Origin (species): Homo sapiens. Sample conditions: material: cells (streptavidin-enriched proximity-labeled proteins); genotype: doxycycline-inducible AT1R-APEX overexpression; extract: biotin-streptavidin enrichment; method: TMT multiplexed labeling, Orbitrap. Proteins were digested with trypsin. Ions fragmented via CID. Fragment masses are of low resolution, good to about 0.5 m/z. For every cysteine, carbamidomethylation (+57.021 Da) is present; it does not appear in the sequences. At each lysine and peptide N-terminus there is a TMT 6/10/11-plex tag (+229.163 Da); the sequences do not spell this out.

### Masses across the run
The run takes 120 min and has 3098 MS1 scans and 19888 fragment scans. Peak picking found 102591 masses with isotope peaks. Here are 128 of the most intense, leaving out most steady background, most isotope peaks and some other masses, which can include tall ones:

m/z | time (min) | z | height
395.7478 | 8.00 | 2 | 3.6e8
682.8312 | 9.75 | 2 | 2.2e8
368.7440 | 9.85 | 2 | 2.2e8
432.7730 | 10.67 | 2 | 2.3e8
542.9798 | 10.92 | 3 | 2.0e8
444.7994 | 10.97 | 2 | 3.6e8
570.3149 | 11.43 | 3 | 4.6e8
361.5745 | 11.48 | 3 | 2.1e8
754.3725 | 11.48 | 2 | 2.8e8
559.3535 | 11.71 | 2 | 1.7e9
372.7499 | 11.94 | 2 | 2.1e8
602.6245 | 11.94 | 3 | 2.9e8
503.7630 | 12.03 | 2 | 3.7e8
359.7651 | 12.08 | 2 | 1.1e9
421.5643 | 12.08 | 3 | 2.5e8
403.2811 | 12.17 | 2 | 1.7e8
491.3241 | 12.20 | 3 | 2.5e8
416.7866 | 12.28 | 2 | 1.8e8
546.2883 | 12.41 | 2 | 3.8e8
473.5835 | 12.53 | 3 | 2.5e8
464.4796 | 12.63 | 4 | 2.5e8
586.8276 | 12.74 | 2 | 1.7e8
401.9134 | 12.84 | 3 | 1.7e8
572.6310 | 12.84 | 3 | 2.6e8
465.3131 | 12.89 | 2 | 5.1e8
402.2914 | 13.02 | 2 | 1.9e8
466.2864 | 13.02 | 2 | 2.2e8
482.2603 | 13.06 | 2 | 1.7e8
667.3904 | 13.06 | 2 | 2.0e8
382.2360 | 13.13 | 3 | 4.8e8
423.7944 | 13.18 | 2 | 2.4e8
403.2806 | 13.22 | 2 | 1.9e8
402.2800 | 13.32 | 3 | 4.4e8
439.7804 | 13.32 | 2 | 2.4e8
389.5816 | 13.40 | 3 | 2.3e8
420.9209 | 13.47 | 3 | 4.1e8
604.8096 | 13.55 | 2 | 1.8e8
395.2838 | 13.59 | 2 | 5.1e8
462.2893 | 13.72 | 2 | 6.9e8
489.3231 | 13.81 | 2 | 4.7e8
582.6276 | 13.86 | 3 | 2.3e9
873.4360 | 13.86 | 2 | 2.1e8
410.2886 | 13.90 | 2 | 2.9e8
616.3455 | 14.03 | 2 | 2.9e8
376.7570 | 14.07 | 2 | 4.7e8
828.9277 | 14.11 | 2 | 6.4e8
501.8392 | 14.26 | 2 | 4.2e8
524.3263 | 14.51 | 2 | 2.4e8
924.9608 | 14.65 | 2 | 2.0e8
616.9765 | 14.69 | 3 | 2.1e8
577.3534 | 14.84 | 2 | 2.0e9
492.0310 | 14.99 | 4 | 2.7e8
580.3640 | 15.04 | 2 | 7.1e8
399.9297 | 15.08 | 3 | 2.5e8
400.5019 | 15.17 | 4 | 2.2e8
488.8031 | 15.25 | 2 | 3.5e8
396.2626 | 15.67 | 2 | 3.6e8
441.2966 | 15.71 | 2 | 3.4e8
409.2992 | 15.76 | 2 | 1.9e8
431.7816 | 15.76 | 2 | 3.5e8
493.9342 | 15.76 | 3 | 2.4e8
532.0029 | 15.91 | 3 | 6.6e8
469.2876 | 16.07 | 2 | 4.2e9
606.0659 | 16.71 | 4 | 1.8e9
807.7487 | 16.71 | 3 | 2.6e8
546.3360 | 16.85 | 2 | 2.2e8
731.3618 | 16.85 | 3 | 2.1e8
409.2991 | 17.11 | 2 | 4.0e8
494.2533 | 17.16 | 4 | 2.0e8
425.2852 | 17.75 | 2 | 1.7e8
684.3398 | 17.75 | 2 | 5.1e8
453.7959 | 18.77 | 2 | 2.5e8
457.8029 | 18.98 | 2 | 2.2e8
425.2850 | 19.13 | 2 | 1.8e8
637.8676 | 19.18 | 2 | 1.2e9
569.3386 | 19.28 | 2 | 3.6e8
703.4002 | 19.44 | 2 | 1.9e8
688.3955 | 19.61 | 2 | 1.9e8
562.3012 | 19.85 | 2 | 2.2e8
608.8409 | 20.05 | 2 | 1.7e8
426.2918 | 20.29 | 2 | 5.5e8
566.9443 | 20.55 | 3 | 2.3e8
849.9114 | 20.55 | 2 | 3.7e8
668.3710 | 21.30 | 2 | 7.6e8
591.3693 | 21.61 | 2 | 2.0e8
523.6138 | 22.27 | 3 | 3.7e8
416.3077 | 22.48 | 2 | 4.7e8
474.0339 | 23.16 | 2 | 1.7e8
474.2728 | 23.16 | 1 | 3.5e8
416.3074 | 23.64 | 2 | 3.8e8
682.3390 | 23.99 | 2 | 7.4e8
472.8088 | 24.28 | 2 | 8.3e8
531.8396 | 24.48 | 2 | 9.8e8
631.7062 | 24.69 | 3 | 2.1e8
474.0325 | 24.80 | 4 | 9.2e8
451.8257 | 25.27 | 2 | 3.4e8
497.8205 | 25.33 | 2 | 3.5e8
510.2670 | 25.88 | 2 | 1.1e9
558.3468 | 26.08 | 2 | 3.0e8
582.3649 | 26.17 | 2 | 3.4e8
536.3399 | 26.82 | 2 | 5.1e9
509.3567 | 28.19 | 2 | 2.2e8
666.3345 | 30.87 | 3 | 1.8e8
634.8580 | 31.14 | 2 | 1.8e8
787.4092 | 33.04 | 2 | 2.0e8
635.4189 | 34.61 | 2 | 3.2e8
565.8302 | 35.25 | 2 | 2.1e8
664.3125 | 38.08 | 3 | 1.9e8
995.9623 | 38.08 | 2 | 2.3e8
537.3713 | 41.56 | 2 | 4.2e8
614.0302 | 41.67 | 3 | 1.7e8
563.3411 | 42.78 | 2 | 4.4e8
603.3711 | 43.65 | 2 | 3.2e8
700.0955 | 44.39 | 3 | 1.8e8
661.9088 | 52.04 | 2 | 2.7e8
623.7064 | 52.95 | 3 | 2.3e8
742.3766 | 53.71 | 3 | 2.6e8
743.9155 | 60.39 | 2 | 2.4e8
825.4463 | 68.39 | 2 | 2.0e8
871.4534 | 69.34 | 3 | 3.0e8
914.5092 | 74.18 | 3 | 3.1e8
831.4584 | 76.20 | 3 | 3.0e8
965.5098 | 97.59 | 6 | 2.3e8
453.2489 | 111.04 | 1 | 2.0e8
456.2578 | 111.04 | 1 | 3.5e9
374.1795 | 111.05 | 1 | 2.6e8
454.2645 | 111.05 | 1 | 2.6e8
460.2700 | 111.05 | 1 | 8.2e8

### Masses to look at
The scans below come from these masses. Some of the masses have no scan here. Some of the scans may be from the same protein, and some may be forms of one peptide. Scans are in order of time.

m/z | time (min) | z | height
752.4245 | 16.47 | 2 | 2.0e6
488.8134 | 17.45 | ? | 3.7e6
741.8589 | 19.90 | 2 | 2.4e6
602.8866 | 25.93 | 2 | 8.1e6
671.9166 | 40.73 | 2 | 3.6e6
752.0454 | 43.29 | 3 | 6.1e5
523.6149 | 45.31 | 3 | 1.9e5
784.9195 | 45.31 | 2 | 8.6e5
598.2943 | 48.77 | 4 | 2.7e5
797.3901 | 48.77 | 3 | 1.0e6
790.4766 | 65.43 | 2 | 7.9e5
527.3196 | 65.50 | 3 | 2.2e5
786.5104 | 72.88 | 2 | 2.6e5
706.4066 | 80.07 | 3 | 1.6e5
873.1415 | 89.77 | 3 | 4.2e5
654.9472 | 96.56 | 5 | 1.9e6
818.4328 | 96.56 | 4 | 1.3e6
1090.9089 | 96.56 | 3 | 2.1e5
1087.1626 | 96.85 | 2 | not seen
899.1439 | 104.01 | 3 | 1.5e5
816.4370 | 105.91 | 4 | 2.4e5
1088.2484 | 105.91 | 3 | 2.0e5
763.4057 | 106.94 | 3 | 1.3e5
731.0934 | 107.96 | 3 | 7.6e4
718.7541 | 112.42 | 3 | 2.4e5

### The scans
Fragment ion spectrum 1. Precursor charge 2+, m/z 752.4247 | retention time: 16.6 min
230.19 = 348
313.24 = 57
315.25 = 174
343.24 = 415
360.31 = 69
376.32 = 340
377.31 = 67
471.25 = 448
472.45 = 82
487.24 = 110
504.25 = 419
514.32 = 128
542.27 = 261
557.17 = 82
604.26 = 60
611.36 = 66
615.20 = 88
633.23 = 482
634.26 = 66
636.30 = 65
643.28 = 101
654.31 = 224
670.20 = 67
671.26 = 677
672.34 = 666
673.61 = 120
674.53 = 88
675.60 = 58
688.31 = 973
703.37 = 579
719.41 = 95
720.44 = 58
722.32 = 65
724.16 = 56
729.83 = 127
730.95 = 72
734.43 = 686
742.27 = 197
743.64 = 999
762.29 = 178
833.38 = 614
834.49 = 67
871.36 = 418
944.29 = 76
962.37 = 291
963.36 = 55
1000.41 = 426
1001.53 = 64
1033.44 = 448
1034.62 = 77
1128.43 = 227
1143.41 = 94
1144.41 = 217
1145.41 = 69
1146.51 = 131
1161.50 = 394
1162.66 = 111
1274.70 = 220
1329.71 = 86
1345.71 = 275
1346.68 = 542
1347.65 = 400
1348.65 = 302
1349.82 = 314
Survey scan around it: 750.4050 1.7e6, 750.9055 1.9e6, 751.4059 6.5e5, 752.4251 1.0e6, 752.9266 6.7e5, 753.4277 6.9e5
Peptide: LQAEAEEQK (confidence 0.99)
Peak assignments:
- 315.25: a1
- 343.24: b1
- 376.32: y1
- 377.31: y1+i
- 471.25: b2
- 487.24: y2-NH3
- 504.25: y2
- 514.32: a3
- 542.27: b3
- 615.20: y3-H2O
- 633.23: y3
- 634.26: y3+i
- 643.28: a4
- 654.31: b4-NH3
- 671.26: b4
- 742.27: b5
- 743.64: prec-H2O²⁺
- 762.29: y4
- 833.38: y5
- 834.49: y5+i
- 871.36: b6
- 944.29: y6-H2O
- 962.37: y6
- 963.36: y6+i
- 1000.41: b7
- 1001.53: b7+i
- 1033.44: y7
- 1034.62: y7+i
- 1128.43: b8
- 1143.41: y8-H2O
- 1144.41: y8-NH3
- 1145.41: y8-NH3+i
- 1161.50: y8
- 1162.66: y8+i

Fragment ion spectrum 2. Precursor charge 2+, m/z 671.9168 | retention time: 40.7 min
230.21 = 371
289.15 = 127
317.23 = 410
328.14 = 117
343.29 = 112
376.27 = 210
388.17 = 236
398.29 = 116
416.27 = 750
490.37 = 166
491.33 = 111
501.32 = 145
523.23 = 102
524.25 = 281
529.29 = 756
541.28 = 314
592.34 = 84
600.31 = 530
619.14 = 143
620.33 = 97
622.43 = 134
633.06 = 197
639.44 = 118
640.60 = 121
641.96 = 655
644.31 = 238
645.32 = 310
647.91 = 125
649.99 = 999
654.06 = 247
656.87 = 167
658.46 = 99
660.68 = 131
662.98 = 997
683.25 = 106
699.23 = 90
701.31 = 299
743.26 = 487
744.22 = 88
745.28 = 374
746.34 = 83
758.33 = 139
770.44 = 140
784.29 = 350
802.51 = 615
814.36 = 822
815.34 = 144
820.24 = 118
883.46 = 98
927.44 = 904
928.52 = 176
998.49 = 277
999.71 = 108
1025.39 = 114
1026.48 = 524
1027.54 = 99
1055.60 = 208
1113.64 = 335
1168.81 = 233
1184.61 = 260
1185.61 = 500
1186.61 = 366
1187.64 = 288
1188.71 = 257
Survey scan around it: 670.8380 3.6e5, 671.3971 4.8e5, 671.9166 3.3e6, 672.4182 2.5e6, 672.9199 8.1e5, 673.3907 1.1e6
Peptide: SVLATTPVGLR (confidence 0.99)
Peak assignments:
- 289.15: a1
- 317.23: b1
- 388.17: a2
- 416.27: b2
- 501.32: a3
- 524.25: y5-NH3
- 529.29: b3
- 541.28: y5
- 600.31: b4
- 662.98: prec-H2O²⁺
- 683.25: b5-H2O
- 701.31: b5
- 743.26: y7
- 744.22: y7+i
- 802.51: b6
- 814.36: y8
- 815.34: y8+i
- 927.44: y9
- 928.52: y9+i
- 998.49: b8
- 1026.48: y10
- 1027.54: y10+i
- 1055.60: b9

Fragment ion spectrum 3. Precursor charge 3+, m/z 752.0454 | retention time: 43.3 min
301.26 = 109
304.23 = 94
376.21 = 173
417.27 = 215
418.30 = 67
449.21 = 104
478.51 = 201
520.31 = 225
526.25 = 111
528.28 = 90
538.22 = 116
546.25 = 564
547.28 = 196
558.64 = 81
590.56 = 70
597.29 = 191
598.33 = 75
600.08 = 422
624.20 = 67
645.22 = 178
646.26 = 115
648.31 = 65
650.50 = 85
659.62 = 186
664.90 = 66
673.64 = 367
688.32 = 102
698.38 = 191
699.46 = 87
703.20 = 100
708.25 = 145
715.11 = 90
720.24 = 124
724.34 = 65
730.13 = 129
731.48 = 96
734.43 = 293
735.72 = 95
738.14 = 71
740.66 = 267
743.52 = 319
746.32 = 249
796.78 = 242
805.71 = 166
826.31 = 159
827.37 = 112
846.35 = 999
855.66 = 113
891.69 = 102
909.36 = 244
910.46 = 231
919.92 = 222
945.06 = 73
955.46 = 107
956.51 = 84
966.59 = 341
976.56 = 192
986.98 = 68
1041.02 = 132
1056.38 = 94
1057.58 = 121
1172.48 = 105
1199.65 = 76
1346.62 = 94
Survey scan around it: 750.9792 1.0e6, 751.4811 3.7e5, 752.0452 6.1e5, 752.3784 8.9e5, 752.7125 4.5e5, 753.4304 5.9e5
Peptide: APQATQEQDFYTVELER (confidence 0.99)
Peak assignments:
- 301.26: b1
- 304.23: y2
- 417.27: y3
- 418.30: y3+i
- 526.25: b3
- 546.25: y4
- 547.28: y4+i
- 597.29: b4
- 598.33: b4+i
- 600.08: b9²⁺
- 645.22: y5
- 650.50: y10²⁺
- 673.64: b10²⁺
- 698.38: b5
- 699.46: b5+i
- 715.11: y11²⁺
- 746.32: y6
- 826.31: b6
- 846.35: b13-H2O²⁺
- 909.36: y7
- 919.92: b14²⁺ or y15-H2O²⁺
- 955.46: b7
- 1056.38: y8

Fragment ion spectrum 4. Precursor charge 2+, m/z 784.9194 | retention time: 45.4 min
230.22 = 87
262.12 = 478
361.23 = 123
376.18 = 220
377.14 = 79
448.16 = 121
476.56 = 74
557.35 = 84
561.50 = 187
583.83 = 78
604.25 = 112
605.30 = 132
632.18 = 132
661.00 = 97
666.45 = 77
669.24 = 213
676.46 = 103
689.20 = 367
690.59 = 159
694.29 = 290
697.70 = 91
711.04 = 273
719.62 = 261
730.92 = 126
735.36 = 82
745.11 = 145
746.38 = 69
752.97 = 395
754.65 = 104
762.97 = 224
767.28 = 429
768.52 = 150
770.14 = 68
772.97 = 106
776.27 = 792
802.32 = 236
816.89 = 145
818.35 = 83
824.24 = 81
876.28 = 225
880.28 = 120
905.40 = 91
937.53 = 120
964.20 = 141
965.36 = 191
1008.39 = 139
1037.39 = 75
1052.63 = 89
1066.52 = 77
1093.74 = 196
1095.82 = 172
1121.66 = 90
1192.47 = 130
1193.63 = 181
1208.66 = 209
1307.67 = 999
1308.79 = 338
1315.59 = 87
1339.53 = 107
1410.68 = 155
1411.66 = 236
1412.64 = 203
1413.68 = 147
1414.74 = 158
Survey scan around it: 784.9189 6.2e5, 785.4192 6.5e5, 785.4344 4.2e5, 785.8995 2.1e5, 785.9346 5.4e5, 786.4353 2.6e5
Peptide: MSLQLYQVDSR (confidence 0.99)
Peak assignments:
- 262.12: y2
- 361.23: b1
- 448.16: b2
- 561.50: y9²⁺ or b3
- 604.25: y5
- 689.20: b4
- 767.28: y6
- 776.27: prec-H2O²⁺
- 802.32: b5
- 880.28: y7
- 965.36: b6
- 1008.39: y8
- 1093.74: b7
- 1121.66: y9
- 1192.47: b8
- 1208.66: y10
- 1307.67: b9
- 1308.79: b9+i

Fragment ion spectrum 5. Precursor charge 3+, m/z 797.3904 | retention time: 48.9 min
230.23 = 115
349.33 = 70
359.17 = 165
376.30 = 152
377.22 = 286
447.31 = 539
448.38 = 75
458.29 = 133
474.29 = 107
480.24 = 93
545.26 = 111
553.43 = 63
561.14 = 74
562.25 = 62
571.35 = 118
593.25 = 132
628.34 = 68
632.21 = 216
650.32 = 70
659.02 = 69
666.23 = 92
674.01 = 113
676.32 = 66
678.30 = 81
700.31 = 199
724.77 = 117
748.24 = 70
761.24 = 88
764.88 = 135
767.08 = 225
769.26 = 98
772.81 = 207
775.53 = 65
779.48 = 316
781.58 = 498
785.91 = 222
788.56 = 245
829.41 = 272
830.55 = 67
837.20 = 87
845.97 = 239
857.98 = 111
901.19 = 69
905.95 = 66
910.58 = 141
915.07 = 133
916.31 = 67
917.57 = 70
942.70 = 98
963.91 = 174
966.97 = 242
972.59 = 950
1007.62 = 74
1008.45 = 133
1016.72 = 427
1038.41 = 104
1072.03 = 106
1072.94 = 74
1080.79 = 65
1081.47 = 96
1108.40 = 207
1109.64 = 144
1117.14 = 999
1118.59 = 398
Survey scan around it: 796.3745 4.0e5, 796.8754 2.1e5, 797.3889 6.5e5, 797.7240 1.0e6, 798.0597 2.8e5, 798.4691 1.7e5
Peptide: EVLEEISCYPENNDAK, carrying a sodium ion in place of a proton (+21.982 Da) at an undetermined site (confidence 0.90)
Peak assignments:
- 359.17: b1
- 376.30: y1
- 447.31: y2
- 448.38: y2+i
- 458.29: b2
- 545.26: y3-NH3
- 553.43: b3-H2O
- 571.35: b3
- 676.32: y4
- 700.31: b4
- 724.77: y10²⁺
- 781.58: y11²⁺
- 829.41: b5
- 830.55: b5+i
- 845.97: y12²⁺
- 857.98: b12²⁺
- 905.95: b13-H2O²⁺
- 910.58: y13²⁺
- 915.07: b13²⁺
- 966.97: y14²⁺
- 972.59: b14²⁺
- 1007.62: y15-H2O²⁺
- 1016.72: y15²⁺
- 1038.41: y7

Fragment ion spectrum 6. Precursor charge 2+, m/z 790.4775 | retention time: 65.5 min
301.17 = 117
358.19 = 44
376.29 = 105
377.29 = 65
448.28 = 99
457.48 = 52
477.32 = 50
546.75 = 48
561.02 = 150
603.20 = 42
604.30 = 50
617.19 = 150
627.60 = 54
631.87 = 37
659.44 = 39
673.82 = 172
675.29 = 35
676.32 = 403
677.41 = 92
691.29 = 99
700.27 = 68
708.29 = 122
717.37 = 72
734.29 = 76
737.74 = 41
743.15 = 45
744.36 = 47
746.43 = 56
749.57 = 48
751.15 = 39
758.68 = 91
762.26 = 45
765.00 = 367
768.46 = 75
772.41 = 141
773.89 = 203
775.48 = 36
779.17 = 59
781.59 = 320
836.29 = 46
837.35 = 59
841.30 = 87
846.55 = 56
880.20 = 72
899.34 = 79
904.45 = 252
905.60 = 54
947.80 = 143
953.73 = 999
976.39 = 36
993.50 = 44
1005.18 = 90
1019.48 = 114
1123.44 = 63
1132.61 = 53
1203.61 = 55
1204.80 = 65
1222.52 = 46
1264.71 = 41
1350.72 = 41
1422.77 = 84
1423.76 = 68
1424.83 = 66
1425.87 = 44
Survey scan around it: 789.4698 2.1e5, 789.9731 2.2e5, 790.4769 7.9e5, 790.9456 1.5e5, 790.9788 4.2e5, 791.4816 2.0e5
Peptide: FAIDIGGSLTK (confidence 0.99)
Peak assignments:
- 358.19: y1-H2O
- 376.29: y1
- 448.28: b2
- 477.32: y2
- 561.02: b3
- 659.44: y4-H2O
- 676.32: b4
- 717.37: y5-NH3
- 734.29: y5
- 781.59: prec-H2O²⁺
- 846.55: b6
- 904.45: y7
- 905.60: y7+i
- 1019.48: y8
- 1132.61: y9
- 1203.61: y10

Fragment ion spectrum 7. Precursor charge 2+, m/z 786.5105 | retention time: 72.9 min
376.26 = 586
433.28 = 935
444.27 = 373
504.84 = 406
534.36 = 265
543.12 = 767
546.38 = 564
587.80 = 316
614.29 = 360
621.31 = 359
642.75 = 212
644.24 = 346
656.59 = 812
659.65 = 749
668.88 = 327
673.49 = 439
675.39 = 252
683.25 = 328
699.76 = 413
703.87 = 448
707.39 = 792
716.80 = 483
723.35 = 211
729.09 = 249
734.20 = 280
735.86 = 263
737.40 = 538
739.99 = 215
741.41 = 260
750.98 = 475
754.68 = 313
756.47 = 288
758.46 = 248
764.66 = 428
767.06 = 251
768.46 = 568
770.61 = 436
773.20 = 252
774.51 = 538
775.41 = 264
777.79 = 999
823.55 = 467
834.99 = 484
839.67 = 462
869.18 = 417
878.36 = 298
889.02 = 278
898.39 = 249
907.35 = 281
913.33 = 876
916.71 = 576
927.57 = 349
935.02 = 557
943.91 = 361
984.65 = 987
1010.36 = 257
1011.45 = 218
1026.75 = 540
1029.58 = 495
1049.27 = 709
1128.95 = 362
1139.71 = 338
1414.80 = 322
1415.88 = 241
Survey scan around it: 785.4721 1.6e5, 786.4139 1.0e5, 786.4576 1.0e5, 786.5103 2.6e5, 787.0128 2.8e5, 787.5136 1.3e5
Peptide: TIVLQEIIGK (confidence 0.99)
Peak assignments:
- 376.26: y1
- 433.28: y2
- 444.27: b2
- 546.38: y3
- 621.31: y9²⁺
- 656.59: b4
- 659.65: y4
- 756.47: a5
- 777.79: prec-H2O²⁺
- 916.71: y6
- 1026.75: b7
- 1029.58: y7
- 1128.95: y8
- 1139.71: b8

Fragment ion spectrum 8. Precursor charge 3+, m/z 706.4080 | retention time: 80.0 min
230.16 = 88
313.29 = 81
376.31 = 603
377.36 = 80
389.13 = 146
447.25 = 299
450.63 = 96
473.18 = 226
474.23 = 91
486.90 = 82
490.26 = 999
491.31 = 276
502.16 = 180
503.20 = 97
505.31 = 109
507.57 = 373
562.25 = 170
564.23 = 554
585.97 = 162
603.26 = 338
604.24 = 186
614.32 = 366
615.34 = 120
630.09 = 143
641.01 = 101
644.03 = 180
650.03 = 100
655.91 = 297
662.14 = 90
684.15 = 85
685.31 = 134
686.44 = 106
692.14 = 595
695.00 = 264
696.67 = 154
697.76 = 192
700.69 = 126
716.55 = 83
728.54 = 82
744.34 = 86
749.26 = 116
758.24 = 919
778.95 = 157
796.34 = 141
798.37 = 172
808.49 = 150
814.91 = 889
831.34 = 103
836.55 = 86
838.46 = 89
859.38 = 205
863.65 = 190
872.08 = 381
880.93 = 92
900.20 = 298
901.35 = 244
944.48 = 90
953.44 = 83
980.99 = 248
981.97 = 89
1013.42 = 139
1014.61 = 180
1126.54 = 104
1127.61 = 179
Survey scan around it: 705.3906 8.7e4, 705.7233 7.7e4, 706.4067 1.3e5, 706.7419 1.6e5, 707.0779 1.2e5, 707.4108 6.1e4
Peptide: ASLENGVLLCDLINK (confidence 0.99)
Peak assignments:
- 376.31: y1
- 377.36: y1+i
- 450.63: b7²⁺
- 473.18: a3 or y2-NH3
- 490.26: y2
- 491.31: y2+i
- 507.57: b8²⁺
- 564.23: b9²⁺
- 603.26: y3
- 630.09: b4
- 644.03: b10²⁺
- 692.14: b11-H2O²⁺
- 716.55: y4
- 744.34: b5 or y11²⁺
- 758.24: b12²⁺
- 814.91: b13²⁺
- 831.34: y5
- 1013.42: b8
- 1126.54: b9

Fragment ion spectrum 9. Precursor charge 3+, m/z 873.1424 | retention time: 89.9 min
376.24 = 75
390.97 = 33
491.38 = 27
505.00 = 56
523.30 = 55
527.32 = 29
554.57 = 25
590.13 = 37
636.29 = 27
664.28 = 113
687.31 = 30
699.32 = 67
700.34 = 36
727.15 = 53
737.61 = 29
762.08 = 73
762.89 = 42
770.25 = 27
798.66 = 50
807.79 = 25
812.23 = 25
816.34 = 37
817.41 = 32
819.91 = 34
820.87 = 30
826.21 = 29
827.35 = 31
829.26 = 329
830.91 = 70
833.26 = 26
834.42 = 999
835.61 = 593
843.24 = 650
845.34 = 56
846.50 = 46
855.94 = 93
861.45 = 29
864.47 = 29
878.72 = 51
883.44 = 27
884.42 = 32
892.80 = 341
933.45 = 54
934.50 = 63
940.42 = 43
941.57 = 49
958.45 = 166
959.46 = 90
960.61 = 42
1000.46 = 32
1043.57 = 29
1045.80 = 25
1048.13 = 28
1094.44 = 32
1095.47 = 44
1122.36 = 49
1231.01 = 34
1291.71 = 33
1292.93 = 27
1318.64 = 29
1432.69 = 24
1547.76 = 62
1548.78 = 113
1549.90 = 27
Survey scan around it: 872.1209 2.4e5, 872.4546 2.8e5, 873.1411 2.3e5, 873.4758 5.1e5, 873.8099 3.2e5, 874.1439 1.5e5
Peptide: ALLCGTLPFDDDHVPTLFK (confidence 0.99)
Peak assignments:
- 376.24: y1
- 523.30: y2
- 527.32: b3
- 636.29: y3
- 687.31: b4
- 816.34: y5-H2O
- 827.35: b6-H2O
- 834.42: y5
- 835.61: y5+i
- 843.24: b13²⁺
- 845.34: b6
- 892.80: b14²⁺
- 933.45: y6
- 940.42: b7-H2O
- 958.45: b7
- 959.46: b7+i
- 1048.13: b17²⁺
- 1432.69: b11
- 1547.76: b12

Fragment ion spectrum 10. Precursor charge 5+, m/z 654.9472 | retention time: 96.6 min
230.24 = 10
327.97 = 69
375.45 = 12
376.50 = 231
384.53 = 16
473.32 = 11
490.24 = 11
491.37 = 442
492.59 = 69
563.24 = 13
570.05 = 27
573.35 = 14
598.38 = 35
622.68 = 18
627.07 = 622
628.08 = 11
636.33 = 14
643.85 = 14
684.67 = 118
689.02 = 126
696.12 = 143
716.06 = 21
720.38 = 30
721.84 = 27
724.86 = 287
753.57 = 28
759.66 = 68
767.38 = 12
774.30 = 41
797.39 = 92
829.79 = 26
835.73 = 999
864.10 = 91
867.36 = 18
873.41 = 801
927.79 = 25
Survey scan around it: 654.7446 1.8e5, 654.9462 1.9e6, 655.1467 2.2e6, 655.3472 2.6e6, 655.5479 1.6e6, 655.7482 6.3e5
Peptide: DLDFLHSVFQDQHLHTLLDLYDK (confidence 0.98)
Peak assignments:
- 327.97: y3²⁺
- 376.50: y1
- 491.37: y2
- 720.38: b4
- 759.66: b17³⁺
- 774.30: b11²⁺
- 797.39: b18³⁺
- 835.73: b19³⁺
- 873.41: b20³⁺
- 927.79: b21³⁺

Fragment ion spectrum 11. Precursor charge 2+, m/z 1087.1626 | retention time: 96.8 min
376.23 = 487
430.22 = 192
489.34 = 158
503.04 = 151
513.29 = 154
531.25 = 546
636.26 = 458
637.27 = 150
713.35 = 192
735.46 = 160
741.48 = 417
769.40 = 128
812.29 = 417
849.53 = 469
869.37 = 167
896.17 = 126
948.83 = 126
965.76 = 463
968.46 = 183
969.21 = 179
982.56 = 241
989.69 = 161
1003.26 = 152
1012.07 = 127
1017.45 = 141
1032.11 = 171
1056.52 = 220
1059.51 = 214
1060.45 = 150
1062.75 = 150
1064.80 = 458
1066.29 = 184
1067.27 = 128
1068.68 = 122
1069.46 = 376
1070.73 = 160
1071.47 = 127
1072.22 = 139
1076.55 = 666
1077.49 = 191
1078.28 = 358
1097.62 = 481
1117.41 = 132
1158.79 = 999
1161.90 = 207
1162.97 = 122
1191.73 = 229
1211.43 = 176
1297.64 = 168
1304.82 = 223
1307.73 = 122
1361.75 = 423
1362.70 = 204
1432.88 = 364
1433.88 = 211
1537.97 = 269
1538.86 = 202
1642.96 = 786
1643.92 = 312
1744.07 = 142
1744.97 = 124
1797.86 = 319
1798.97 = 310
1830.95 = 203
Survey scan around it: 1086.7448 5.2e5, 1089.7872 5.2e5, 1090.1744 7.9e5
Peptide: LSTPIAGLDNINVFLK (confidence 0.90)
Peak assignments:
- 376.23: y1
- 430.22: b2
- 489.34: y2
- 513.29: b3-H2O
- 531.25: b3
- 636.26: y3
- 637.27: y3+i
- 713.35: a5
- 735.46: y4
- 741.48: b5
- 812.29: b6
- 849.53: y5
- 869.37: b7
- 982.56: b8
- 1076.55: y7
- 1077.49: y7+i
- 1078.28: prec-H2O²⁺
- 1097.62: b9
- 1191.73: y8
- 1211.43: b10
- 1304.82: y9
- 1307.73: b11-NH3
- 1361.75: y10
- 1362.70: y10+i
- 1432.88: y11
- 1433.88: y11+i
- 1537.97: b13
- 1538.86: b13+i
- 1642.96: y13
- 1643.92: y13+i
- 1744.07: y14
- 1744.97: y14+i
- 1797.86: b15
- 1798.97: b15+i
- 1830.95: y15

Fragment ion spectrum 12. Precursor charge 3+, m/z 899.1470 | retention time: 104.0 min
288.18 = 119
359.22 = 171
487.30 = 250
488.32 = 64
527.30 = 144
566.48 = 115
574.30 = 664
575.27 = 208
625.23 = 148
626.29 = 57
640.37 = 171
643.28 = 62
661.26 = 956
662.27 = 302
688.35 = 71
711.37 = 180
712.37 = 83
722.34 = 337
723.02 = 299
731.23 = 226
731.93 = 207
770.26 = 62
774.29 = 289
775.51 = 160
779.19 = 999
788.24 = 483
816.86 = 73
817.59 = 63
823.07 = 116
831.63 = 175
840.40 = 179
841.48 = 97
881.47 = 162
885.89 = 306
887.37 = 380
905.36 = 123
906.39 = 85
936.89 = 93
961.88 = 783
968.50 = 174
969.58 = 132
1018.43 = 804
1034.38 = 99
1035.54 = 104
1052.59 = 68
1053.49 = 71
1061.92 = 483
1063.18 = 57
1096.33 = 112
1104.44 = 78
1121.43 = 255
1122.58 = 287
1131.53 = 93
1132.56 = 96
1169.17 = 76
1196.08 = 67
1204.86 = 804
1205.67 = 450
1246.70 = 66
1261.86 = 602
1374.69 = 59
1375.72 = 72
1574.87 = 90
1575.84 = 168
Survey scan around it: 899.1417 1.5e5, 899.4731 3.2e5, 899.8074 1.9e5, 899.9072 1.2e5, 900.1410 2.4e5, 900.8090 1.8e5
Peptide: LAILAEQYDQSISEMLSSQALR (confidence 0.99)
Peak assignments:
- 288.18: y2
- 359.22: y3
- 487.30: y4
- 488.32: y4+i
- 527.30: b3
- 574.30: y5
- 575.27: y5+i
- 640.37: b4
- 643.28: y6-H2O
- 661.26: y6
- 662.27: y6+i
- 711.37: b5
- 712.37: b5+i
- 722.34: b11-H2O²⁺
- 731.23: b11²⁺
- 774.29: y7
- 788.24: b12²⁺
- 831.63: b13²⁺
- 840.40: b6
- 841.48: b6+i
- 887.37: y8-H2O or b14-H2O²⁺
- 905.36: y8
- 906.39: y8+i
- 961.88: b15²⁺
- 968.50: b7
- 969.58: b7+i
- 1018.43: b16²⁺
- 1034.38: y9
- 1052.59: b17-H2O²⁺
- 1061.92: b17²⁺
- 1104.44: y10-NH3
- 1121.43: y10
- 1131.53: b8
- 1132.56: y20-H2O²⁺
- 1169.17: b19²⁺
- 1204.86: b20²⁺
- 1246.70: b9
- 1374.69: b10
- 1574.87: b12

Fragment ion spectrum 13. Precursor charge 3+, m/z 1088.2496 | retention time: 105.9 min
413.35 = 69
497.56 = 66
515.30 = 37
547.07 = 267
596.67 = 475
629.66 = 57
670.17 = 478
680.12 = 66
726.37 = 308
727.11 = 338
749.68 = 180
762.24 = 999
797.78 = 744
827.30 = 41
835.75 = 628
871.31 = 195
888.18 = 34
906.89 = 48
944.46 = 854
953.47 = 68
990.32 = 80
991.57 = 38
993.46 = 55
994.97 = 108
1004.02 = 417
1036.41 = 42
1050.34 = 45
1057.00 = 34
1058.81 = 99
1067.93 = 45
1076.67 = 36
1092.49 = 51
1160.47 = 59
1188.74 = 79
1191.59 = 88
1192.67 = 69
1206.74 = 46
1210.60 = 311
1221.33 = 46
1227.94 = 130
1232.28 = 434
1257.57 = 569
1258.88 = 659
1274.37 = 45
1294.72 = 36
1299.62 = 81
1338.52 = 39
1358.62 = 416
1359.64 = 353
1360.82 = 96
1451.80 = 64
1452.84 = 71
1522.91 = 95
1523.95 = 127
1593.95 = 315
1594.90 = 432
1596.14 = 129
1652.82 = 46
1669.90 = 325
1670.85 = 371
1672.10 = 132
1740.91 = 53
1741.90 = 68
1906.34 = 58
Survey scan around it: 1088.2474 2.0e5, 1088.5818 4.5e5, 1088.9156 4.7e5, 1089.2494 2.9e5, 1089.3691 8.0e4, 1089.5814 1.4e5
Peptide: TAEFAPFVVFIAAPTITPGLNEDESLQR (confidence 0.90)
Peak assignments:
- 547.07: b8²⁺
- 596.67: b9²⁺
- 680.12: y12²⁺
- 749.68: b5
- 762.24: b12²⁺
- 797.78: b13²⁺
- 835.75: y15²⁺
- 871.31: y16²⁺
- 906.89: y17²⁺
- 990.32: y8
- 993.46: b7
- 1004.02: b17²⁺
- 1092.49: b8
- 1160.47: y10
- 1191.59: b9
- 1192.67: b9+i
- 1257.57: y11
- 1258.88: b22²⁺
- 1358.62: y12
- 1359.64: y12+i
- 1451.80: b11
- 1452.84: b11+i
- 1522.91: b12
- 1593.95: b13
- 1652.82: y15-NH3
- 1669.90: y15
- 1670.85: y15+i
- 1740.91: y16
- 1741.90: y16+i

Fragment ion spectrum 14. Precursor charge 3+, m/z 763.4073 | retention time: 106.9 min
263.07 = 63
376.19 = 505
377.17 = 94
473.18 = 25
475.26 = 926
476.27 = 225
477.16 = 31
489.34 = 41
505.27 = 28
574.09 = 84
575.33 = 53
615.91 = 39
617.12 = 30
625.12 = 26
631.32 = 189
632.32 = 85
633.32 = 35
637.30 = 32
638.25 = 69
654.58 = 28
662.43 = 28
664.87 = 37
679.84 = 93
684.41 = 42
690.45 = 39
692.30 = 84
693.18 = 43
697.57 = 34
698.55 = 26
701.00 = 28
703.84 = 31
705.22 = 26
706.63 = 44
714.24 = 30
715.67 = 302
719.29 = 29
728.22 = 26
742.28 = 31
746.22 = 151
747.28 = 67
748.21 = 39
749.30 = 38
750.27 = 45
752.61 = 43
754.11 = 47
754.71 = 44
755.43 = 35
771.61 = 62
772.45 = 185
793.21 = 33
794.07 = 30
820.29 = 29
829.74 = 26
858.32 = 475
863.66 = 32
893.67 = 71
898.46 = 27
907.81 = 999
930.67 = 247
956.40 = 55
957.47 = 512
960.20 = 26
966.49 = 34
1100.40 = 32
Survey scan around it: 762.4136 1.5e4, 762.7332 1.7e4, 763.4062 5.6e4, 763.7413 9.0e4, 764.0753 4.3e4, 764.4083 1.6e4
Peptide: YWLTCFEEALDGVVK (confidence 0.99)
Peak assignments:
- 376.19: y1
- 377.17: y1+i
- 475.26: y2
- 476.27: y2+i
- 631.32: y4
- 632.32: y4+i
- 679.84: b8²⁺
- 692.30: b3
- 693.18: b3+i
- 715.67: b9²⁺
- 746.22: y5
- 747.28: y5+i
- 858.32: b12²⁺
- 907.81: b13²⁺
- 930.67: y7
- 1100.40: b6

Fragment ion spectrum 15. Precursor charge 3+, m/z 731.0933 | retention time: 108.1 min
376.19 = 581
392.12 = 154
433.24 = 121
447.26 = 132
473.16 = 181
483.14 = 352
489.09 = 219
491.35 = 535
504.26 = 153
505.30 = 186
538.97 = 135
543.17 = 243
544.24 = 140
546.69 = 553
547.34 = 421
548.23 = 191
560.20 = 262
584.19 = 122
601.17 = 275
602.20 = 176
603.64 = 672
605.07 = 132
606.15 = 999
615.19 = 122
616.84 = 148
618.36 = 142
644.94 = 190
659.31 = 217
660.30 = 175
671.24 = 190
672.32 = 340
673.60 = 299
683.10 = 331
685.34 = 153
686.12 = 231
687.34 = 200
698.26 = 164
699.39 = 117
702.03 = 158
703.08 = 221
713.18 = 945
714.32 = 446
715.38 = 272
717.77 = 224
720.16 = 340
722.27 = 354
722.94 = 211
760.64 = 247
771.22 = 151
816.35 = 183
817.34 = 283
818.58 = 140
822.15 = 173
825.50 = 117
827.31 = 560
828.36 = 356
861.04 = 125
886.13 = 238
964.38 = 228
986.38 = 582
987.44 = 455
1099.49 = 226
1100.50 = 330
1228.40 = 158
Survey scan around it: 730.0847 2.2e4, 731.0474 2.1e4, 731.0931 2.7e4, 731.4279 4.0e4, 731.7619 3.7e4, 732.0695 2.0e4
Peptide: LEEIIHQITNVEALIAR (confidence 0.99)
Peak assignments:
- 483.14: b6²⁺
- 543.17: y5
- 546.69: b7²⁺
- 601.17: b3
- 603.64: b8²⁺
- 672.32: y6
- 683.10: y12²⁺
- 771.22: y7
- 827.31: b5
- 828.36: b5+i
- 964.38: b6
- 986.38: y9
- 987.44: y9+i
- 1099.49: y10

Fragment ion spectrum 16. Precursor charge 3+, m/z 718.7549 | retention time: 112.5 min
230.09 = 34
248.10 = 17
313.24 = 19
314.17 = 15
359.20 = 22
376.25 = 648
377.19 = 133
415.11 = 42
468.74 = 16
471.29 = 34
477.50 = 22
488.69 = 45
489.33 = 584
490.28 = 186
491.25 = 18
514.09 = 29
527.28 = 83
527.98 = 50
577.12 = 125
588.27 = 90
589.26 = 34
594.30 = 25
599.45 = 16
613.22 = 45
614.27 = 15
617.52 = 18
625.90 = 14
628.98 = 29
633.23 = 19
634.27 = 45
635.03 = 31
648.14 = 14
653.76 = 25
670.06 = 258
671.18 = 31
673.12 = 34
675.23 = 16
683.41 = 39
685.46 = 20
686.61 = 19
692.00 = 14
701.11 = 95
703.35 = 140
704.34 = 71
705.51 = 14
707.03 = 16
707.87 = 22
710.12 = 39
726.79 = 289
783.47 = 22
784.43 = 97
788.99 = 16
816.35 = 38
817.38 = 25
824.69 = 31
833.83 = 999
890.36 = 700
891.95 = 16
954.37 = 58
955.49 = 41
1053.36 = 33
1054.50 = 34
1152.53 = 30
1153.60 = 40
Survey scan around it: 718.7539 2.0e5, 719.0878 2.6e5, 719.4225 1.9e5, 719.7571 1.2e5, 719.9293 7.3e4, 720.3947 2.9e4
Peptide: EFFSTIVVDAIDVLK (confidence 0.99)
Peak assignments:
- 376.25: y1
- 377.19: y1+i
- 471.29: y2-H2O
- 489.33: y2
- 490.28: y2+i
- 527.28: b7²⁺
- 577.12: b8²⁺
- 588.27: y3
- 589.26: y3+i
- 634.27: b9²⁺
- 670.06: b10²⁺
- 685.46: y4-H2O
- 703.35: y4
- 704.34: y4+i
- 707.87: y11²⁺
- 726.79: b11²⁺
- 833.83: b13²⁺
- 890.36: b14²⁺
- 954.37: b6
- 955.49: b6+i
- 1053.36: b7
- 1152.53: b8

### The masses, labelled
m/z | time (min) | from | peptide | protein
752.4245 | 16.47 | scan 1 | LQAEAEEQK | LMO7
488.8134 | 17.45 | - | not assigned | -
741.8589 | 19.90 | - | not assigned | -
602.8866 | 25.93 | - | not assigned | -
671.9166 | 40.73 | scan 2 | SVLATTPVGLR | TMEM132E
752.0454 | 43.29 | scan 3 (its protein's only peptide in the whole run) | APQATQEQDFYTVELER | MAGI1 (rests on one peptide)
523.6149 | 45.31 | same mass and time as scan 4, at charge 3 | MSLQLYQVDSR | PRKAA1
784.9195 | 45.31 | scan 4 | MSLQLYQVDSR | PRKAA1
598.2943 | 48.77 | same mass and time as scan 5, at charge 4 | EVLEEISCYPENNDAK, carrying a sodium ion in place of a proton (+21.982 Da) at an undetermined site | CASK
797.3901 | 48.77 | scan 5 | EVLEEISCYPENNDAK and a sodium ion in place of a proton (+21.982 Da), position not fixed by the fragments | CASK
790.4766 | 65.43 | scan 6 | FAIDIGGSLTK | PANK4
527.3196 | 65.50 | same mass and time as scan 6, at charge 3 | FAIDIGGSLTK | PANK4
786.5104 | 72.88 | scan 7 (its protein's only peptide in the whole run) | TIVLQEIIGK | ACVR1B (rests on one peptide)
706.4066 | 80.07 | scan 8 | ASLENGVLLCDLINK | LMO7
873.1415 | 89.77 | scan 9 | ALLCGTLPFDDDHVPTLFK | PRKAA1
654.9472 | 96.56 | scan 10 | DLDFLHSVFQDQHLHTLLDLYDK | CASK
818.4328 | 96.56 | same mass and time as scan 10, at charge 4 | DLDFLHSVFQDQHLHTLLDLYDK | CASK
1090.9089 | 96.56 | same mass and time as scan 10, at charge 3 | DLDFLHSVFQDQHLHTLLDLYDK | CASK
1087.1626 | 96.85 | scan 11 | LSTPIAGLDNINVFLK | LMO7
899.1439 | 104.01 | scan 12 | LAILAEQYDQSISEMLSSQALR | TAOK2
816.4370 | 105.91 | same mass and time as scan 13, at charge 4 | TAEFAPFVVFIAAPTITPGLNEDESLQR | CASK
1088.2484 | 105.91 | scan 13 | TAEFAPFVVFIAAPTITPGLNEDESLQR | CASK
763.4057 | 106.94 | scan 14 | YWLTCFEEALDGVVK | PANK4
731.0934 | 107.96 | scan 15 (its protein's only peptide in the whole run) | LEEIIHQITNVEALIAR | RAB3GAP1 (rests on one peptide)
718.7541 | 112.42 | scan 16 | EFFSTIVVDAIDVLK | PRKDC

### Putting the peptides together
- Scans 1, 8 and 11: 3 peptides of LIM domain only protein 7 (LMO7, Q8WWI1). These scans cover residues 89-103, 115-130 and 1363-1371 of its 1683 residues.
- Scans 4 and 9: 2 peptides of 5'-AMP-activated protein kinase catalytic subunit alpha-1 (PRKAA1, Q13131). These scans cover residues 217-235 and 458-468 of its 559 residues.
- Scans 5, 10 and 13: 3 peptides of Peripheral plasma membrane protein CASK (CASK, O14936). These scans cover residues 367-389, 411-426 and 847-874 of its 926 residues.
- Scans 6 and 14: 2 peptides of 4'-phosphopantetheine phosphatase (PANK4, Q9NVE7). These scans cover residues 37-47 and 447-461 of its 773 residues.